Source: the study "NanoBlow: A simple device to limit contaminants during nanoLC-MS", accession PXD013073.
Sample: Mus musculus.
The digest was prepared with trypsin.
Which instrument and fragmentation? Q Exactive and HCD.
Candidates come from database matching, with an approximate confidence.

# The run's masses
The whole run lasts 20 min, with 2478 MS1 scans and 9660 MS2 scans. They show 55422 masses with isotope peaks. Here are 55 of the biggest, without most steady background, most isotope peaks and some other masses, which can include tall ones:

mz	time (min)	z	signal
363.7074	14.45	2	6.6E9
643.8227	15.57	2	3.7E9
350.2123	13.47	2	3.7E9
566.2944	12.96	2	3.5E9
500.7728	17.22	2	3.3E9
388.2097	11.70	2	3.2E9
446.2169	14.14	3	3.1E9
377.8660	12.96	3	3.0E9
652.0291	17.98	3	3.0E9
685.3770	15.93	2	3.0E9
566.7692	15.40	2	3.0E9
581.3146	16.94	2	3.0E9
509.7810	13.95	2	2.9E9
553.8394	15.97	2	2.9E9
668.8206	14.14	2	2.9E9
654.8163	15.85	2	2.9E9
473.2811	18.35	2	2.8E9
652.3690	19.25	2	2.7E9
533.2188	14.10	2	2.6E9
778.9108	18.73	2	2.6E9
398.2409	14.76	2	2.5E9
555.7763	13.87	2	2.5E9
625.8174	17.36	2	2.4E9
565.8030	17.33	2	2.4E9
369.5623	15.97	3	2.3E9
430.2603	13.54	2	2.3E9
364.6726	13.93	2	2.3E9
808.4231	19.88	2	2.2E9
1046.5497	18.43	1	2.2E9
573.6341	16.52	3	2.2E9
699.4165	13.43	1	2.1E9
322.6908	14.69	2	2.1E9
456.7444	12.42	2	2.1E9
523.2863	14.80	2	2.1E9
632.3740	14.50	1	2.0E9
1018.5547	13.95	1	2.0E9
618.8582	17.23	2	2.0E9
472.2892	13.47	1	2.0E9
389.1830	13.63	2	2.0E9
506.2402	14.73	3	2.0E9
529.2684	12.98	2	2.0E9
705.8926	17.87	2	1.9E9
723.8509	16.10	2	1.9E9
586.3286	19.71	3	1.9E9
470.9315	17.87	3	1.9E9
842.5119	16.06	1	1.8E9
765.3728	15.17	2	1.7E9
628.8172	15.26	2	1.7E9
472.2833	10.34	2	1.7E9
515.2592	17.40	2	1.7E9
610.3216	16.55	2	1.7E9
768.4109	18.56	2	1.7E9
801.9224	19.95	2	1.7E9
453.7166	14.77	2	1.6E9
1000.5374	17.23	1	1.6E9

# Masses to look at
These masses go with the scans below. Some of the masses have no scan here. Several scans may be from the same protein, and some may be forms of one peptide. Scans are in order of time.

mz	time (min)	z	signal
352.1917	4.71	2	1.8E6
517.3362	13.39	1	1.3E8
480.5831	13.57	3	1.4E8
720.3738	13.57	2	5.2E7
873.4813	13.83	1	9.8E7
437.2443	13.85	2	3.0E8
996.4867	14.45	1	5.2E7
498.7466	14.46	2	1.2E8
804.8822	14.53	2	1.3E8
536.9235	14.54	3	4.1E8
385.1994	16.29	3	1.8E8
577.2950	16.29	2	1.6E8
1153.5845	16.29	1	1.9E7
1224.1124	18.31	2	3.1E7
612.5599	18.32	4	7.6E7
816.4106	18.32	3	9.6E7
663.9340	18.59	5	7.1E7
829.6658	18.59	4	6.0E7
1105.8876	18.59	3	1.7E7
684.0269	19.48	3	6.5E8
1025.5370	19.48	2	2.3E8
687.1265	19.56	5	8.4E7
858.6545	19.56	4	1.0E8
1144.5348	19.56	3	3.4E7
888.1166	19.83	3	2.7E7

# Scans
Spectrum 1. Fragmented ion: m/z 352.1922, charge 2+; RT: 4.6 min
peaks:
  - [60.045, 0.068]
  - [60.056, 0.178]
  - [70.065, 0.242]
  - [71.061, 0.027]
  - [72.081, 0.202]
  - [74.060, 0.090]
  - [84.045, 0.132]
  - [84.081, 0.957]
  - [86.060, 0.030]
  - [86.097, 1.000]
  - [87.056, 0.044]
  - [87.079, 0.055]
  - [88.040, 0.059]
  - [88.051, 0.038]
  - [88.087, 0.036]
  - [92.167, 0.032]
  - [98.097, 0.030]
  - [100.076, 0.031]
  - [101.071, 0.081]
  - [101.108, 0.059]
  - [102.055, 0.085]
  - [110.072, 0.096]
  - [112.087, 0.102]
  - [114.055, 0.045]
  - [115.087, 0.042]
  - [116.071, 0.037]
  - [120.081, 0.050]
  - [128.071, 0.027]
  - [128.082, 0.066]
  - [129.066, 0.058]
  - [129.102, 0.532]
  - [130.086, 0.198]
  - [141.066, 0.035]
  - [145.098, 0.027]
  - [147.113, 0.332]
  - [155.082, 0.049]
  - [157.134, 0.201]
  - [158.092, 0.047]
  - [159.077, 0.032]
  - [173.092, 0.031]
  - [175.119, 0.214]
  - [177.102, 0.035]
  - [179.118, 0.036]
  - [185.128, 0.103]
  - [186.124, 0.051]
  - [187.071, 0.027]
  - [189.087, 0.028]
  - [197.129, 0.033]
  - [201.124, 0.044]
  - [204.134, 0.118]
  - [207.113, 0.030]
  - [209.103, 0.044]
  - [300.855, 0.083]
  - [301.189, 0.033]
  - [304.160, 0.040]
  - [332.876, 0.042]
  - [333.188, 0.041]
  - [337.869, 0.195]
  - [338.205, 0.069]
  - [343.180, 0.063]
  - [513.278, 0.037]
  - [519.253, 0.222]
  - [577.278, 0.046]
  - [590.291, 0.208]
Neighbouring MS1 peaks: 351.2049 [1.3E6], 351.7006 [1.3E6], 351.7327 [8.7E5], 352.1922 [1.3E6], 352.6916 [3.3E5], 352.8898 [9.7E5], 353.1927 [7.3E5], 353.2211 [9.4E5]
Fragment assignments: none made
Top hit: no confident match

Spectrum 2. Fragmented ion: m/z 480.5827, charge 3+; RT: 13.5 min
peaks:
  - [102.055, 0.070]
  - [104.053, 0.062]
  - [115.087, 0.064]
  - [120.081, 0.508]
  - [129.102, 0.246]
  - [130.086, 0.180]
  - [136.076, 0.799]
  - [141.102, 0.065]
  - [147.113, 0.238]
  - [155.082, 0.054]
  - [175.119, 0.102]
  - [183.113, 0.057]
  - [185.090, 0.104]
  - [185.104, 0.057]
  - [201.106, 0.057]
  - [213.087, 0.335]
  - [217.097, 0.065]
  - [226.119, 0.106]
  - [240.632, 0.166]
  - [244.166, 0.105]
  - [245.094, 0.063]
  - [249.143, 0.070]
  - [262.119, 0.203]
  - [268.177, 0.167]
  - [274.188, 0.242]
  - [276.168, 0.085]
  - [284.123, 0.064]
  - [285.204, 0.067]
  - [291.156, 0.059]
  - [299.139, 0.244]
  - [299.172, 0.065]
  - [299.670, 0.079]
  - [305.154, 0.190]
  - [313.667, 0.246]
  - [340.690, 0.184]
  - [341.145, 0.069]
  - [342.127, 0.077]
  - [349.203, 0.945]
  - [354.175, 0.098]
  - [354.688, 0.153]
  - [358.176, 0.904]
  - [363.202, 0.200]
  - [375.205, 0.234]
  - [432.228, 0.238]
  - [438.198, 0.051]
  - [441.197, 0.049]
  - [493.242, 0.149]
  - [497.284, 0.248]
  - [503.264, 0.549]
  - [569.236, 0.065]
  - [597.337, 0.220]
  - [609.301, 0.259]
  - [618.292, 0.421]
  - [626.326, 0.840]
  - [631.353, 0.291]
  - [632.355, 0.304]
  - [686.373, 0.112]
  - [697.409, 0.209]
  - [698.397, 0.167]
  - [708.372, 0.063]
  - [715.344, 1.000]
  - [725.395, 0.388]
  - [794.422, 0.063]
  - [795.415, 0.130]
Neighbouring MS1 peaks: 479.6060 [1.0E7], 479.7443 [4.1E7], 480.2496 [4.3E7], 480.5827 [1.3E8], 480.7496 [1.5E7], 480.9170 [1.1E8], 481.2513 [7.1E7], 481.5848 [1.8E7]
Fragment assignments: 147.11 [y1 +K] | 375.21 [y3 +PM] | 432.23 [y4 +G] | 503.26 [y5 +A] | 618.29 [y6 +D] | 715.34 [y7 +P] | 358.18 [y7(2+)] | 285.20 [b2 +KR] | 497.28 [b4 +PD] | 249.14 [b4(2+)] | 626.33 [b5 +E] | 313.67 [b5(2+)] | 725.40 [b6 +V] | 363.20 [b6(2+)] | 129.10 [y1-H2O] | 130.09 [y1-NH3] | 268.18 [b2-NH3] | 240.63 [b4-NH3(2+)] | 609.30 [b5-NH3] | 305.15 [b5-NH3(2+)] | 708.37 [b6-NH3] | 354.69 [b6-NH3(2+)] | 155.08 [int. GP] | 213.09 [int. PD] | 226.12 [int. AGP] | 284.12 [int. PDA] | 341.15 [int. PDAG] | 438.20 [int. PDAGP] | 441.20 [int. PDEV] | 569.24 [int. PDAGPM] | 102.06 [Imm-E] | 104.05 [Imm-M]
Top hit: KRPDEVPDAGPMK
How sure: 99%
Alternative assignments: nothing close

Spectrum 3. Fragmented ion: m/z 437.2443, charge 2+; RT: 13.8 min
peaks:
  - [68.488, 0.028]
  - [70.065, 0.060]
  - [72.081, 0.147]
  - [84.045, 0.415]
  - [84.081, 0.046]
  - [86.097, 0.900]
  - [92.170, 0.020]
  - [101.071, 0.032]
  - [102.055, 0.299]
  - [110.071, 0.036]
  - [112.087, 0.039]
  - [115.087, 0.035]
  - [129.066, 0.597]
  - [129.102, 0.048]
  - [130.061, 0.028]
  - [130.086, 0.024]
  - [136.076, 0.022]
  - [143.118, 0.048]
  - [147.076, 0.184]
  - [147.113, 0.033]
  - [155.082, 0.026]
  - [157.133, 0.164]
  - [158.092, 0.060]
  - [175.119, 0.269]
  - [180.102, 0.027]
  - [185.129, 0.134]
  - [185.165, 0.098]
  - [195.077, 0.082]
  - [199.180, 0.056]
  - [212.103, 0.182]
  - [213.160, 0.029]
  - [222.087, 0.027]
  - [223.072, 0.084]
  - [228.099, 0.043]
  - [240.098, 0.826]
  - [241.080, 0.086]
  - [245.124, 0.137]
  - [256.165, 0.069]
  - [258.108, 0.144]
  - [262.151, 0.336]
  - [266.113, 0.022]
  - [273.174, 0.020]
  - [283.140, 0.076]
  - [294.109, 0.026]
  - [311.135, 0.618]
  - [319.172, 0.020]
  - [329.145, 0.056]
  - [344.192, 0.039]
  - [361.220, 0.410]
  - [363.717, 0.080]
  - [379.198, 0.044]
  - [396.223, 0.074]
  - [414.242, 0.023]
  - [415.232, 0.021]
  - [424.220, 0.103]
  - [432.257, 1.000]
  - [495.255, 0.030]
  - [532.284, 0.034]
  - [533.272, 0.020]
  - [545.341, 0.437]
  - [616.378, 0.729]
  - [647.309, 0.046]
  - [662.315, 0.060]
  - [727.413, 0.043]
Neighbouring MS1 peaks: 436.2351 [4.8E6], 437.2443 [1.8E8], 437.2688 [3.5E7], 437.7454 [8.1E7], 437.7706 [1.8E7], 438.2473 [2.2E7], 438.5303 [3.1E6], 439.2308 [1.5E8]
Fragment assignments: 175.12 [y1 +R] | 262.15 [y2 +S] | 361.22 [y3 +V] | 432.26 [y4 +A] | 545.34 [y5 +L] | 273.17 [y5(2+)] | 616.38 [y6 +A] | 258.11 [b2 +EQ] | 329.15 [b3 +A] | 158.09 [y1-NH3] | 245.12 [y2-NH3] | 344.19 [y3-NH3] | 414.24 [y4-H2O] | 415.23 [y4-NH3] | 727.41 [y7-NH3] | 363.72 [y7-H2O(2+)] | 240.10 [b2-H2O] | 241.08 [b2-NH3] | 311.14 [b3-H2O] | 424.22 [b4-H2O] | 495.26 [b5-H2O] | 102.06 [a1] | 157.13 [int. AL-CO] | 185.13 [int. AL] | 256.17 [int. ALA] | 72.08 [Imm-V] | 84.05 [Imm-E-H2O] | 86.10 [Imm-L/I] | 101.07 [Imm-Q] | 112.09 [Imm-R-NH3]
Top hit: EQALAVSR
How sure: 99%
Alternative assignments: nothing close

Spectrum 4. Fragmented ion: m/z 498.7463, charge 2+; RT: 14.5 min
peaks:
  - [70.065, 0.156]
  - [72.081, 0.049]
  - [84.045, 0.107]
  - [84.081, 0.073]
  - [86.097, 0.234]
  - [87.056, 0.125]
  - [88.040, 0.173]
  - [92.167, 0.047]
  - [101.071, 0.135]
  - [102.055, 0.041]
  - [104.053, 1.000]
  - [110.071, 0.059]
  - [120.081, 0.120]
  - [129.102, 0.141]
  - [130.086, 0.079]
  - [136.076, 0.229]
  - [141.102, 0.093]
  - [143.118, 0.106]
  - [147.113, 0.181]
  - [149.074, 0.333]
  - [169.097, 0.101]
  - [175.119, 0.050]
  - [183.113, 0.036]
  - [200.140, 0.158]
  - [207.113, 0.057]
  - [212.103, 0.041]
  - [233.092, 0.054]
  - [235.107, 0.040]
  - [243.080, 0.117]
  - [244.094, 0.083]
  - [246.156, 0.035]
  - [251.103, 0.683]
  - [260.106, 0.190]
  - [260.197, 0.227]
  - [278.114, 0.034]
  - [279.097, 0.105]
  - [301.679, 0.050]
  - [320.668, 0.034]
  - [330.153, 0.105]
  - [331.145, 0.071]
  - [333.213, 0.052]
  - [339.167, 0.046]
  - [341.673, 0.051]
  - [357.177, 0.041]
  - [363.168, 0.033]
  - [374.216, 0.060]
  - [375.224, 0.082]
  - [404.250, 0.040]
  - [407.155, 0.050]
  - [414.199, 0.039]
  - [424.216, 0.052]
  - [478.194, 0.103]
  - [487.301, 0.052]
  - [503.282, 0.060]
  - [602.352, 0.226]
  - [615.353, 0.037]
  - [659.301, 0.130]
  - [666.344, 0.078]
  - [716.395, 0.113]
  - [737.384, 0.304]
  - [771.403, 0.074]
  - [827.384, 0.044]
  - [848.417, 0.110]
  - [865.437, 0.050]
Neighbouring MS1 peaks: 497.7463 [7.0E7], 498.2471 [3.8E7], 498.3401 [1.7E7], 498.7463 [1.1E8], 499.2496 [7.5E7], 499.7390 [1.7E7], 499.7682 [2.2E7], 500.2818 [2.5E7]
Fragment assignments: 147.11 [y1 +K] | 260.20 [y2 +I] | 375.22 [y3 +D] | 503.28 [y4 +Q] | 666.34 [y5 +Y] | 737.38 [y6 +A] | 865.44 [y7 +Q] | 260.11 [b2 +MQ] | 331.15 [b3 +A] | 129.10 [y1-H2O] | 130.09 [y1-NH3] | 848.42 [y7-NH3] | 424.22 [y7-H2O(2+)] | 243.08 [b2-NH3] | 357.18 [int. QDI] | 363.17 [int. QAY] | 407.16 [int. YQD] | 478.19 [int. AYQD] | 84.05 [Imm-Q-NH3] | 84.08 [Imm-K-NH3] | 86.10 [Imm-L/I] | 88.04 [Imm-D] | 101.07 [Imm-Q] | 104.05 [Imm-M] | 136.08 [Imm-Y]
Top hit: MQAYQDIK
How sure: 99%
Alternative assignments: nothing close

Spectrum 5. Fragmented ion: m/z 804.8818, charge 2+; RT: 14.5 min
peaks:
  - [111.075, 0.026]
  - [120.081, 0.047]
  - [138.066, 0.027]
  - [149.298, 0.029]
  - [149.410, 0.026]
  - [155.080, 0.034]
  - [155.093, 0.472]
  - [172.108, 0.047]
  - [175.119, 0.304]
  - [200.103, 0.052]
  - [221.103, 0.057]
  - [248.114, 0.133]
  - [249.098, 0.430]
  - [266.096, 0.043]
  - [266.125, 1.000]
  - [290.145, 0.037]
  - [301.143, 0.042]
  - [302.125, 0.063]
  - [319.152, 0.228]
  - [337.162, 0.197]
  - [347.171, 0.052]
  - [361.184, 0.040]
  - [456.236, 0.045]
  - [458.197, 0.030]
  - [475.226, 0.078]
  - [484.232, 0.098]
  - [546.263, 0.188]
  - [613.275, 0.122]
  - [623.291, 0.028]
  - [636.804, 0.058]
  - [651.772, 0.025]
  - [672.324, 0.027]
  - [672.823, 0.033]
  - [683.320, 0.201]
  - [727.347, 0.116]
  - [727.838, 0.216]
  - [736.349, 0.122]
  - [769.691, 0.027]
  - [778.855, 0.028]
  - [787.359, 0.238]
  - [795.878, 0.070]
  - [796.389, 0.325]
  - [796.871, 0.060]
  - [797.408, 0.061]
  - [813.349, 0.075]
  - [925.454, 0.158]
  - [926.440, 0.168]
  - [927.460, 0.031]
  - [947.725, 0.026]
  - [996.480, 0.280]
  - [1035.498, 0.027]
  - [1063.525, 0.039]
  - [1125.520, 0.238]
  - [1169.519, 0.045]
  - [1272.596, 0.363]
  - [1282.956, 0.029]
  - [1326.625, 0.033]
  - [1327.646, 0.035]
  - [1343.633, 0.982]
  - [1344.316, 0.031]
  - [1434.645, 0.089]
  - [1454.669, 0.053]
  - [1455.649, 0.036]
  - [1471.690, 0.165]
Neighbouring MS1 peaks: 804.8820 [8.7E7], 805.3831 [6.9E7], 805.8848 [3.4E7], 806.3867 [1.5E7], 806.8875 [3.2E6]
Fragment assignments: 175.12 [y1 +R] | 290.15 [y2 +D] | 361.18 [y3 +A] | 475.23 [y4 +N] | 546.26 [y5 +A] | 683.32 [y6 +H] | 925.45 [y8 +EL] | 996.48 [y9 +A] | 1125.52 [y10 +E] | 1272.60 [y11 +F] | 636.80 [y11(2+)] | 1343.63 [y12 +A] | 672.32 [y12(2+)] | 1471.69 [y13 +Q] | 736.35 [y13(2+)] | 266.13 [b2 +HQ] | 337.16 [b3 +A] | 484.23 [b4 +F] | 613.28 [b5 +E] | 813.35 [b7 +AE] | 926.44 [b8 +L] | 1434.65 [b13] | 458.20 [y4-NH3] | 1326.63 [y12-NH3] | 1454.67 [y13-NH3] | 727.35 [y13-H2O(2+)] | 727.84 [y13-NH3(2+)] | 248.11 [b2-H2O] | 249.10 [b2-NH3] | 319.15 [b3-H2O] | 456.24 [a4] | 795.88 [prec-H2O(2+)] | 172.11 [int. QA-CO] | 200.10 [int. QA] | 347.17 [int. QAF] | 120.08 [Imm-F] | 672.82 [y12(2+) iso1]
Top hit: HQAFEAELHANADR
How sure: 99%
Alternative assignments: nothing close

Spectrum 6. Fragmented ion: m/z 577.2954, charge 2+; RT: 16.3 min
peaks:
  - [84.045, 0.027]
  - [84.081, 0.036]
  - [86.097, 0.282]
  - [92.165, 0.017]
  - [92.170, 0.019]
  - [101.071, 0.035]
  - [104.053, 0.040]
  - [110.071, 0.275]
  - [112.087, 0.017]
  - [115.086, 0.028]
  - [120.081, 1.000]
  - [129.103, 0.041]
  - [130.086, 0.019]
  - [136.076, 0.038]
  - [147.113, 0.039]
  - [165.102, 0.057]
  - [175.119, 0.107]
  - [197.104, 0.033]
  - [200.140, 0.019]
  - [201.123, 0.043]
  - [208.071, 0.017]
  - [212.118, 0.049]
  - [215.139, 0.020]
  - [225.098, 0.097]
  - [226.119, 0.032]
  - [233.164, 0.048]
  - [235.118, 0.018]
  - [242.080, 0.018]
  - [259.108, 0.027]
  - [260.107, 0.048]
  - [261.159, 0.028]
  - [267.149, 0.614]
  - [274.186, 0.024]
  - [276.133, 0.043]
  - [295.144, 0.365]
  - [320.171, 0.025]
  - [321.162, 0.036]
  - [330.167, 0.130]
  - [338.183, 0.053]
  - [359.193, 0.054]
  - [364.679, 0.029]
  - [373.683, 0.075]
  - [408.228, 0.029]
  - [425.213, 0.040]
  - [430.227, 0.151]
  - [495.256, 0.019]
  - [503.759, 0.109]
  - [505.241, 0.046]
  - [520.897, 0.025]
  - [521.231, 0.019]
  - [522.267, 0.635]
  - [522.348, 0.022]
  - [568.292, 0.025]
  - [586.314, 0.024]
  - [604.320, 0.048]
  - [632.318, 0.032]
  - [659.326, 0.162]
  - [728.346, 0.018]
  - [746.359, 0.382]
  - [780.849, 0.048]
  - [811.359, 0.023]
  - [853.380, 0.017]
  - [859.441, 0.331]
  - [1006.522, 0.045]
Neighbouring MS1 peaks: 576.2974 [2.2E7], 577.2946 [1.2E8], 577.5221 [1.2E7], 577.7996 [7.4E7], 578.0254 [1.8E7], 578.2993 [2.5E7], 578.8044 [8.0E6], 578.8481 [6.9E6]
Fragment assignments: 175.12 [y1 +R] | 338.18 [y2 +Y] | 425.21 [y3 +S] | 522.27 [y4 +P] | 659.33 [y5 +H] | 330.17 [y5(2+)] | 746.36 [y6 +S] | 373.68 [y6(2+)] | 859.44 [y7 +L] | 430.23 [y7(2+)] | 503.76 [y8(2+) +F] | 295.14 [b2 +FF] | 408.23 [b3 +L] | 495.26 [b4 +S] | 632.32 [b5 +H] | 320.17 [y2-H2O] | 505.24 [y4-NH3] | 728.35 [y6-H2O] | 364.68 [y6-H2O(2+)] | 267.15 [a2] | 604.32 [a5] | 568.29 [prec-H2O(2+)] | 197.10 [int. SH-CO] | 201.12 [int. LS] | 225.10 [int. SH] | 233.16 [int. FL-CO] | 235.12 [int. HP] | 261.16 [int. FL] | 86.10 [Imm-L/I] | 110.07 [Imm-H] | 112.09 [Imm-R-NH3] | 120.08 [Imm-F] | 136.08 [Imm-Y]
Top hit: FFLSHPSYR
How sure: 99%
Alternative assignments: nothing close

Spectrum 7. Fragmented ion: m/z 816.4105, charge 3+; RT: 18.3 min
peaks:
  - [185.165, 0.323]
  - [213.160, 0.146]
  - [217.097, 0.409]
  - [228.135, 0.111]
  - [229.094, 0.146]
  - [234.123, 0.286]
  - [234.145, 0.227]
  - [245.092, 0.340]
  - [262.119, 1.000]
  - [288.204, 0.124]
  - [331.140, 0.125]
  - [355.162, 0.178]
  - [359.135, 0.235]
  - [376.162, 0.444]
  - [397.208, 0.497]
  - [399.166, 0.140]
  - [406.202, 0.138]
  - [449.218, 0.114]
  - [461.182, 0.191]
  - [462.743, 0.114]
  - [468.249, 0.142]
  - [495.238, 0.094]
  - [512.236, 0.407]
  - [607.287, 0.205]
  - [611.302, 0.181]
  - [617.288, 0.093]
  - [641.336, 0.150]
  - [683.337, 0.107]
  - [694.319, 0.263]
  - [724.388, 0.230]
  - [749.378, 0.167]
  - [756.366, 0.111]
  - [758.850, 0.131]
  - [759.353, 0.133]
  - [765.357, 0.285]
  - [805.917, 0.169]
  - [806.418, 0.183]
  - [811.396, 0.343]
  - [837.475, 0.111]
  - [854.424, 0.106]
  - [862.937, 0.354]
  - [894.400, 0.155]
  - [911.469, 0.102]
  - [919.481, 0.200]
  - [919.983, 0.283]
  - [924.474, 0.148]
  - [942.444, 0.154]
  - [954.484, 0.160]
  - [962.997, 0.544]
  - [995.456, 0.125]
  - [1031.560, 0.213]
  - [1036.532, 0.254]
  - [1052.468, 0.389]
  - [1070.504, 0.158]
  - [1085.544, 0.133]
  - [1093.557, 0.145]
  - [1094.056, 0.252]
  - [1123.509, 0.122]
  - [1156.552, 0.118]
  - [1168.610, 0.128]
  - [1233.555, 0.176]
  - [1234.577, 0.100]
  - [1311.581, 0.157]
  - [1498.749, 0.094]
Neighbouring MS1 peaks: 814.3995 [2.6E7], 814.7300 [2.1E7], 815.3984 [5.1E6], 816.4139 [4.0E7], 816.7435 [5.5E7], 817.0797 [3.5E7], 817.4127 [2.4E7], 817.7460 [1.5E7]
Fragment assignments: 234.15 [y2 +SK] | 397.21 [y3 +Y] | 512.24 [y4 +D] | 611.30 [y5 +V] | 724.39 [y6 +L] | 837.48 [y7 +I] | 1031.56 [y9 +GH] | 1168.61 [y10 +H] | 749.38 [y13(2+) +NTN] | 805.92 [y14(2+) +L] | 862.94 [y15(2+) +N] | 919.48 [y16(2+) +L] | 963.00 [y17(2+) +S] | 1036.53 [y18(2+) +F] | 1093.56 [y19(2+) +N] | 262.12 [b2 +FN] | 376.16 [b3 +N] | 854.42 [y15-NH3(2+)] | 954.48 [y17-NH3(2+)] | 245.09 [b2-NH3] | 359.14 [b3-NH3] | 234.12 [a2] | 185.17 [int. LV-CO] | 213.16 [int. LV] | 228.14 [int. LN] | 229.09 [int. NN] | 806.42 [y14(2+) iso1] | 919.98 [y16(2+) iso1] | 1094.06 [y19(2+) iso1]
Top hit: FNNFSLNLNTNHGHILVDYSK
How sure: 99%
Alternative assignments: nothing close

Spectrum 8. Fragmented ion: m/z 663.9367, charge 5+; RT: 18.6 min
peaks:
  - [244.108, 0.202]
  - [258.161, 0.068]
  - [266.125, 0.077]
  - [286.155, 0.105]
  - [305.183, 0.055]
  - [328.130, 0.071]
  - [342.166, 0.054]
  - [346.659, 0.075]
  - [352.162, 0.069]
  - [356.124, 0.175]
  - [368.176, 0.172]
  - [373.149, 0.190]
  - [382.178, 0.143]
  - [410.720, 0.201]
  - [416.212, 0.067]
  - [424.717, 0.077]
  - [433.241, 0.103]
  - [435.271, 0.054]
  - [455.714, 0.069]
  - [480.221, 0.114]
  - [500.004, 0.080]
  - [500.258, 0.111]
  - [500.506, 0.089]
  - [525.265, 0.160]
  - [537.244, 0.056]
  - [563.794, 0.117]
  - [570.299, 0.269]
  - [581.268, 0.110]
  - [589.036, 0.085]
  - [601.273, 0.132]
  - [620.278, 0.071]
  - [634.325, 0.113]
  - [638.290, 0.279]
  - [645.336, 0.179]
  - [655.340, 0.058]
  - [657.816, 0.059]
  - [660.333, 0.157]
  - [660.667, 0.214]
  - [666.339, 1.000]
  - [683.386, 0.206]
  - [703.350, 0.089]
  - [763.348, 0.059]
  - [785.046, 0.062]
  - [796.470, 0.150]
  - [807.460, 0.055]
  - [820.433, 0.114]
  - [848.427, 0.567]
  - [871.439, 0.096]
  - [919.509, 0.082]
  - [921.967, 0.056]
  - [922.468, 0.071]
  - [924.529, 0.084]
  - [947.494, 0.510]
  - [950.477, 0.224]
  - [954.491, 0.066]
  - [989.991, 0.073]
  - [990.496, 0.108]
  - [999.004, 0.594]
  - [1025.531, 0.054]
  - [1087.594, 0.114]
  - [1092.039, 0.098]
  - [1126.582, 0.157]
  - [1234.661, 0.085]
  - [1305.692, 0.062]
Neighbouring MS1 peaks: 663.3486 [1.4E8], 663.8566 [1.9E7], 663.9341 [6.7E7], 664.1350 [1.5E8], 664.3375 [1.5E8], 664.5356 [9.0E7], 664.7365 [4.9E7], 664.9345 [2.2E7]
Fragment assignments: 305.18 [y3 +GTK] | 433.24 [y4 +Q] | 570.30 [y5 +H] | 683.39 [y6 +I] | 796.47 [y7 +L] | 924.53 [y8 +Q] | 1087.59 [y9 +Y] | 1234.66 [y10 +F] | 1305.69 [y11 +A] | 871.44 [y15(2+)] | 921.97 [y16(2+) +T] | 950.48 [y17(2+) +G] | 999.00 [y18(2+) +P] | 666.34 [y18(3+)] | 1092.04 [y20(2+) +GE] | 352.16 [b3 +VDH] | 480.22 [b4 +Q] | 581.27 [b5 +T] | 638.29 [b6 +G] | 368.18 [b7(2+) +P] | 848.43 [b8 +I] | 424.72 [b8(2+)] | 947.49 [b9 +V] | 416.21 [y4-NH3] | 989.99 [y18-H2O(2+)] | 990.50 [y18-NH3(2+)] | 620.28 [b6-H2O] | 820.43 [a8] | 244.11 [int. WG] | 258.16 [int. VW-CO] | 266.13 [int. HQ] | 286.16 [int. VW] | 373.15 [int. WGE] | 382.18 [int. AFY] | 922.47 [y16(2+) iso1]
Top hit: VDHQTGPIVWGEPGTNGQHAFYQLIHQGTK
How sure: 99%
Alternative assignments: nothing close

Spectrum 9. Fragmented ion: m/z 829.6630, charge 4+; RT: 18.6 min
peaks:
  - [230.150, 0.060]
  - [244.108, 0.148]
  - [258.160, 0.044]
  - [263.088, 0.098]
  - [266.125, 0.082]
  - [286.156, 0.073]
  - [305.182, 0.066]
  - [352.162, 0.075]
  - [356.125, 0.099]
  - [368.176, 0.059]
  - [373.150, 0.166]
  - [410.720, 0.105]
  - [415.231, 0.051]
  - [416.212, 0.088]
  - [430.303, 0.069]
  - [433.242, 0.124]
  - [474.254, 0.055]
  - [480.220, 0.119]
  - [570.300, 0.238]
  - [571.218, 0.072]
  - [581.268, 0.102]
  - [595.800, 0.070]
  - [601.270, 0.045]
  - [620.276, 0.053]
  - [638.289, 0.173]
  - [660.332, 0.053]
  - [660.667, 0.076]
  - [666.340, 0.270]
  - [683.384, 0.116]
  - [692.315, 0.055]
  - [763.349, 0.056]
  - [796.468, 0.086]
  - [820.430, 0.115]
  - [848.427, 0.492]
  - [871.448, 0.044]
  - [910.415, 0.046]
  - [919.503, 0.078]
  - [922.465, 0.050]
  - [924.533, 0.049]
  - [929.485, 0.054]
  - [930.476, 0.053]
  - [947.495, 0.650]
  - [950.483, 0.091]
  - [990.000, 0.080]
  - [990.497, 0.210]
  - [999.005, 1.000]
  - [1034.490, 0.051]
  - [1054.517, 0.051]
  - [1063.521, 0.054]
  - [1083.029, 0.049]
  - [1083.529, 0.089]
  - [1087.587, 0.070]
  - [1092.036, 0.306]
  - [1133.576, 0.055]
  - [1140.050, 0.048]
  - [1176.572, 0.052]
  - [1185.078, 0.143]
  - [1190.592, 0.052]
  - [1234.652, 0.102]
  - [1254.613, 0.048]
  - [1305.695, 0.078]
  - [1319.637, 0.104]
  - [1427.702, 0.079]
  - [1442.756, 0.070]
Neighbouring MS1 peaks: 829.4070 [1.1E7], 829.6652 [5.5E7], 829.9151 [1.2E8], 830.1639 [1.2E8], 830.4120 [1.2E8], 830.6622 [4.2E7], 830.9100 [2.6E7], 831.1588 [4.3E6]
Same neutral mass as scan 8, in a different charge state and at about the same time. Recurring here: scan 8's y9, y10, y11, y15(2+), y17(2+), y18(2+), y18(3+) and y20(2+).
Fragment assignments: 305.18 [y3 +GTK] | 433.24 [y4 +Q] | 570.30 [y5 +H] | 683.38 [y6 +I] | 796.47 [y7 +L] | 924.53 [y8 +Q] | 1087.59 [y9 +Y] | 1234.65 [y10 +F] | 1305.70 [y11 +A] | 1442.76 [y12 +H] | 871.45 [y15(2+) +NGQ] | 950.48 [y17(2+) +GT] | 999.01 [y18(2+) +P] | 666.34 [y18(3+)] | 1063.52 [y19(2+) +E] | 1092.04 [y20(2+) +G] | 1185.08 [y21(2+) +W] | 352.16 [b3 +VDH] | 480.22 [b4 +Q] | 581.27 [b5 +T] | 638.29 [b6 +G] | 368.18 [b7(2+) +P] | 848.43 [b8 +I] | 947.50 [b9 +V] | 474.25 [b9(2+)] | 1133.58 [b10 +W] | 1190.59 [b11 +G] | 595.80 [b11(2+)] | 1319.64 [b12 +E] | 230.15 [y2-H2O] | 415.23 [y4-H2O] | 416.21 [y4-NH3] | 990.00 [y18-H2O(2+)] | 990.50 [y18-NH3(2+)] | 1054.52 [y19-H2O(2+)] | 1083.03 [y20-H2O(2+)] | 1083.53 [y20-NH3(2+)] | 1176.57 [y21-NH3(2+)] | 620.28 [b6-H2O] | 929.49 [b9-H2O] | 930.48 [b9-NH3] | 820.43 [a8] | 919.50 [a9] | 244.11 [int. WG] | 258.16 [int. VW-CO] | 266.13 [int. HQ] | 286.16 [int. VW] | 373.15 [int. WGE]
Top hit: VDHQTGPIVWGEPGTNGQHAFYQLIHQGTK
How sure: 99%
Alternative assignments: nothing close

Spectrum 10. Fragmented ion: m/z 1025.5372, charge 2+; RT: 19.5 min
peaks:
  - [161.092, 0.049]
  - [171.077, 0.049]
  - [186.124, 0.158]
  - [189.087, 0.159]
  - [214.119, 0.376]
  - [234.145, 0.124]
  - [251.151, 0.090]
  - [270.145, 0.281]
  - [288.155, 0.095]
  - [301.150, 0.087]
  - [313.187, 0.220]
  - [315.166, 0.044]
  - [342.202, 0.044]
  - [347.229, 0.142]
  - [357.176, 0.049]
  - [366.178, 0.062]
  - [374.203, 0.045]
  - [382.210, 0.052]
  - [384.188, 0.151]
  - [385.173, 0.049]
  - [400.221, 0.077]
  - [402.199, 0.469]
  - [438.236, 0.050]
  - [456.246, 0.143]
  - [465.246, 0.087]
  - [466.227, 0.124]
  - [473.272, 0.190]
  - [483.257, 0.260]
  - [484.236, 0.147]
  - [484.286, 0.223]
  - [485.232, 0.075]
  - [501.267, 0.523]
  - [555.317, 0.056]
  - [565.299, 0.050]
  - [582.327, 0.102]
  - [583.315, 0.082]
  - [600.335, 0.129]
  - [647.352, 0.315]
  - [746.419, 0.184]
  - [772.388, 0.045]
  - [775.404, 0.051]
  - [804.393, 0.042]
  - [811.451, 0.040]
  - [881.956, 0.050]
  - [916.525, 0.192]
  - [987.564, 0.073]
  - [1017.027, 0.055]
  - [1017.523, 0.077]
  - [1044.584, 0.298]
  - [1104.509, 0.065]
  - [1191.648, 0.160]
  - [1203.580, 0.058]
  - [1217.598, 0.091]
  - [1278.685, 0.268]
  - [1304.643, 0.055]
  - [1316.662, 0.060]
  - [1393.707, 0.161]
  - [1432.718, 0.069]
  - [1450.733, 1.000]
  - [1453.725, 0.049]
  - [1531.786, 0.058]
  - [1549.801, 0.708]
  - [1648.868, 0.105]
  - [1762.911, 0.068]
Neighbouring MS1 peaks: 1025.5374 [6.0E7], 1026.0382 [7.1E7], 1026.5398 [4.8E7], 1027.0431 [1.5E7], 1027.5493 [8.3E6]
Fragment assignments: 234.15 [y2 +SK] | 347.23 [y3 +L] | 484.29 [y4 +H] | 647.35 [y5 +Y] | 746.42 [y6 +V] | 916.53 [y8 +GI] | 987.56 [y9 +A] | 1044.58 [y10 +G] | 1191.65 [y11 +F] | 1278.69 [y12 +S] | 1393.71 [y13 +D] | 1450.73 [y14 +G] | 1549.80 [y15 +V] | 775.40 [y15(2+)] | 1648.87 [y16 +V] | 1762.91 [y17 +N] | 881.96 [y17(2+)] | 189.09 [b2 +TS] | 288.16 [b3 +V] | 402.20 [b4 +N] | 501.27 [b5 +V] | 600.34 [b6 +V] | 772.39 [b8 +GD] | 1304.64 [b14] | 1432.72 [y14-H2O] | 1531.79 [y15-H2O] | 171.08 [b2-H2O] | 270.15 [b3-H2O] | 384.19 [b4-H2O] | 385.17 [b4-NH3] | 483.26 [b5-H2O] | 484.24 [b5-NH3] | 582.33 [b6-H2O] | 583.32 [b6-NH3] | 161.09 [a2] | 374.20 [a4] | 473.27 [a5] | 1017.03 [prec-NH3(2+)] | 186.12 [int. VN-CO] | 214.12 [int. VN] | 251.15 [int. HL] | 301.15 [int. SVN] | 313.19 [int. VNV] | 400.22 [int. SVNV] | 1017.52 [prec-NH3(2+) iso1]
Top hit: TSVNVVGDSFGAGIVYHLSK
How sure: 99%
Alternative assignments: nothing close

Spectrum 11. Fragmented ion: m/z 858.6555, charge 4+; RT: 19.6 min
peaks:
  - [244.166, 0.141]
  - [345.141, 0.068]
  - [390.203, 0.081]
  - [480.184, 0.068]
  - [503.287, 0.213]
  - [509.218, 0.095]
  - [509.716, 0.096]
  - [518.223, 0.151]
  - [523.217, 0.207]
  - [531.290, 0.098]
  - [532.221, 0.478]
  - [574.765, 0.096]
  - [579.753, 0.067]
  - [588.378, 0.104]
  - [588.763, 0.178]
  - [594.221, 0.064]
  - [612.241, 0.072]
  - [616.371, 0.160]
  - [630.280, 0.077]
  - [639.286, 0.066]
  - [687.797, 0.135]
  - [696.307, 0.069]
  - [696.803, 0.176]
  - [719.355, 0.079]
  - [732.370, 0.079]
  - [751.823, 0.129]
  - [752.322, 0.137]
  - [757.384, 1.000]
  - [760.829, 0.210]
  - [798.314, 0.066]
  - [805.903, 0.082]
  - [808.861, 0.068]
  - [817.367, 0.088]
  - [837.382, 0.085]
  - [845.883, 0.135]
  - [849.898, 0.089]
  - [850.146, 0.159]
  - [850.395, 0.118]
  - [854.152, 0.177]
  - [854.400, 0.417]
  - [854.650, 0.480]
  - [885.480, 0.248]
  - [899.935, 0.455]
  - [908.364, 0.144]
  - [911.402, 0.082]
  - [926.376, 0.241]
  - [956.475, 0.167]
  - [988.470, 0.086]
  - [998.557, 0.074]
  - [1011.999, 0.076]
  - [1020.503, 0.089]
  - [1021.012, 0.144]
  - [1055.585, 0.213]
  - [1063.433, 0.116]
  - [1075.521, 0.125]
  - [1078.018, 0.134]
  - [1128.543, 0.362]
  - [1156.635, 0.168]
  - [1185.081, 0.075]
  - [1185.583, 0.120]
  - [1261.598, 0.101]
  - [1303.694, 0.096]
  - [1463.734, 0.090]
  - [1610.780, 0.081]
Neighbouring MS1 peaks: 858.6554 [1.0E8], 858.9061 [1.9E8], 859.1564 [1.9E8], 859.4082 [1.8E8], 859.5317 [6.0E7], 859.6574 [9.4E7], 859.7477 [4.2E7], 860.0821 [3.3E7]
Fragment assignments: 531.29 [y4] | 757.38 [y6 +PE] | 885.48 [y7 +K] | 998.56 [y8 +L] | 1055.59 [y9 +G] | 1156.64 [y10 +T] | 1303.69 [y11 +F] | 1463.73 [y12 +C(cam)] | 732.37 [y12(2+)] | 805.90 [y13(2+) +F] | 899.94 [y15(2+) +GM] | 956.48 [y16(2+) +I] | 1020.50 [y17(2+) +Q] | 1078.02 [y18(2+) +D] | 1128.54 [y19(2+) +T] | 1185.08 [y20(2+) +I] | 612.24 [b6] | 798.31 [b7 +W] | 926.38 [b8 +Q] | 1063.43 [b9 +H] | 532.22 [b9(2+)] | 588.76 [b10(2+) +I] | 639.29 [b11(2+) +T] | 696.80 [b12(2+) +D] | 760.83 [b13(2+) +Q] | 817.37 [b14(2+) +I] | 845.88 [b15(2+) +G] | 911.40 [b16(2+) +M] | 1012.00 [y17-NH3(2+)] | 480.18 [b5-H2O] | 908.36 [b8-H2O] | 523.22 [b9-H2O(2+)] | 579.75 [b10-H2O(2+)] | 630.28 [b11-H2O(2+)] | 687.80 [b12-H2O(2+)] | 751.82 [b13-H2O(2+)] | 752.32 [b13-NH3(2+)] | 808.86 [b14-NH3(2+)] | 854.15 [prec-H2O(4+)] | 854.40 [prec-NH3(4+)] | 345.14 [int. TDQ] | 854.65 [prec-NH3(4+) iso1] | 1021.01 [y17(2+) iso1] | 1185.58 [y20(2+) iso1]
Top hit: EGSSHNWQHITDQIGMFC(cam)FTGLKPEQVER
How sure: 99%
Alternative assignments: nothing close

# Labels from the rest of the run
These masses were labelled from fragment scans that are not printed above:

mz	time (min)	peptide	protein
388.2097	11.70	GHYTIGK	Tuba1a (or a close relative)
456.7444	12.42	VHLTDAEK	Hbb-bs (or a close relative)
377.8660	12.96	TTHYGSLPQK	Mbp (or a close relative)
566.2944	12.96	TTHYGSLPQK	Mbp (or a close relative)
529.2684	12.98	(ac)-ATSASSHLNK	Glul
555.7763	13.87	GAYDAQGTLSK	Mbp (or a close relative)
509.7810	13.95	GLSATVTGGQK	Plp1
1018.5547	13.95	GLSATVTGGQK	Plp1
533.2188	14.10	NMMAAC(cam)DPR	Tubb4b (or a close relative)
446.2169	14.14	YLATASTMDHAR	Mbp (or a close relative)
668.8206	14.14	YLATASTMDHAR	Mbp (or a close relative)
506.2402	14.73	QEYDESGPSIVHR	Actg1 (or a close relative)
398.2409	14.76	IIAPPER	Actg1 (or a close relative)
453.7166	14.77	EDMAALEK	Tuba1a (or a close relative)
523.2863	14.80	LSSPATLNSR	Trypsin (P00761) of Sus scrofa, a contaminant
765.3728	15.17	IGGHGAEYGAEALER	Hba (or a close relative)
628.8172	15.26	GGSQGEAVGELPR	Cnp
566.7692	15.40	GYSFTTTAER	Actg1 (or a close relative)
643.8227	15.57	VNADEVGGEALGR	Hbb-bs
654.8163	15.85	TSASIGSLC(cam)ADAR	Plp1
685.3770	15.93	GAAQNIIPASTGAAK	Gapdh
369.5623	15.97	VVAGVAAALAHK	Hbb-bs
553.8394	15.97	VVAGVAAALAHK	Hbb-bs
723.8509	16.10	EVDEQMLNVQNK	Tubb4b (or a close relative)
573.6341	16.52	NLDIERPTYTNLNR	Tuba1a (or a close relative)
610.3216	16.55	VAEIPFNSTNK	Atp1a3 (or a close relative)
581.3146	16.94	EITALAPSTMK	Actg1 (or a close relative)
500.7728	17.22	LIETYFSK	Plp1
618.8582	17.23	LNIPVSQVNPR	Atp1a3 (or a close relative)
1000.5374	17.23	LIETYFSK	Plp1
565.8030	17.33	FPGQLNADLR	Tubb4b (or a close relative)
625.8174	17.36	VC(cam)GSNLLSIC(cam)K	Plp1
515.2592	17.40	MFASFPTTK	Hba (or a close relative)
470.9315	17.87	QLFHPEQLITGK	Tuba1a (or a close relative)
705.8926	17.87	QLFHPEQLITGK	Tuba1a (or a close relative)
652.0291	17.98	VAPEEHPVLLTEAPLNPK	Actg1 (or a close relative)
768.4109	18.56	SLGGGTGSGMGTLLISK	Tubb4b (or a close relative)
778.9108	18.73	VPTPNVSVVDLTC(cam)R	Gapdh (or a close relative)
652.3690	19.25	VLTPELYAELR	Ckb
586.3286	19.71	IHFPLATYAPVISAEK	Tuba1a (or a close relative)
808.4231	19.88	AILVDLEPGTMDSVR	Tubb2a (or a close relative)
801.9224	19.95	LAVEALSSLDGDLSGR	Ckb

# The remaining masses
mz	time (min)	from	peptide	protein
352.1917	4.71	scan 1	no label	-
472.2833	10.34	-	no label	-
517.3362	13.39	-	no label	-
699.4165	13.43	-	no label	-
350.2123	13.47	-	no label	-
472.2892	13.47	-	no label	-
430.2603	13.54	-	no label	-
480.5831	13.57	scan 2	KRPDEVPDAGPMK	a variant or close relative of Nptn
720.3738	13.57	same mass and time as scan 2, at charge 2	KRPDEVPDAGPMK	a variant or close relative of Nptn
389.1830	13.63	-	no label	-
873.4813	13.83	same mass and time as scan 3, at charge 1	EQALAVSR	Atp6v1b2
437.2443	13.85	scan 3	EQALAVSR	Atp6v1b2
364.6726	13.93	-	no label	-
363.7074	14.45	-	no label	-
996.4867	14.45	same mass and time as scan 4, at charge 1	MQAYQDIK	Gpm6b
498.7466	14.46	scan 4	MQAYQDIK	Gpm6b
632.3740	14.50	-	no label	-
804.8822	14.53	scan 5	HQAFEAELHANADR	Sptan1
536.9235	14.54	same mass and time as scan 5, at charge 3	HQAFEAELHANADR	Sptan1
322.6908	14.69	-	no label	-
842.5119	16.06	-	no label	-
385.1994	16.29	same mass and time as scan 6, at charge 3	FFLSHPSYR	Dnm1
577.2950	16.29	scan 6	FFLSHPSYR	Dnm1
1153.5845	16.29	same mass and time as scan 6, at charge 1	FFLSHPSYR	Dnm1
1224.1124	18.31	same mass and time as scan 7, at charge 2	FNNFSLNLNTNHGHILVDYSK	Gpi
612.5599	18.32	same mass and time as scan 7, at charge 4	FNNFSLNLNTNHGHILVDYSK	Gpi
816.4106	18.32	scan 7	FNNFSLNLNTNHGHILVDYSK	Gpi
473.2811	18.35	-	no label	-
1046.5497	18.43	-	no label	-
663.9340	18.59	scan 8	VDHQTGPIVWGEPGTNGQHAFYQLIHQGTK	Gpi
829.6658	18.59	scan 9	VDHQTGPIVWGEPGTNGQHAFYQLIHQGTK	Gpi
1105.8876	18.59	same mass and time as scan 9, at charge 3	VDHQTGPIVWGEPGTNGQHAFYQLIHQGTK	Gpi
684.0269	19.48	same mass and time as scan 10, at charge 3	TSVNVVGDSFGAGIVYHLSK	Slc1a2
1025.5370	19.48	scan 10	TSVNVVGDSFGAGIVYHLSK	Slc1a2
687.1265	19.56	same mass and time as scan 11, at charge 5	EGSSHNWQHITDQIGMFC(cam)FTGLKPEQVER	Got2
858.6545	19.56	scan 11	EGSSHNWQHITDQIGMFC(cam)FTGLKPEQVER	Got2
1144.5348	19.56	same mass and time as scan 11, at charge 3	EGSSHNWQHITDQIGMFC(cam)FTGLKPEQVER	Got2
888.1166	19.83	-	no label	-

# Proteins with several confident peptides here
- Scans 7, 8 and 9: 2 peptides of Glucose-6-phosphate isomerase (Gpi, P06745). These scans cover residues 37-57 and 371-400 of its 558 residues.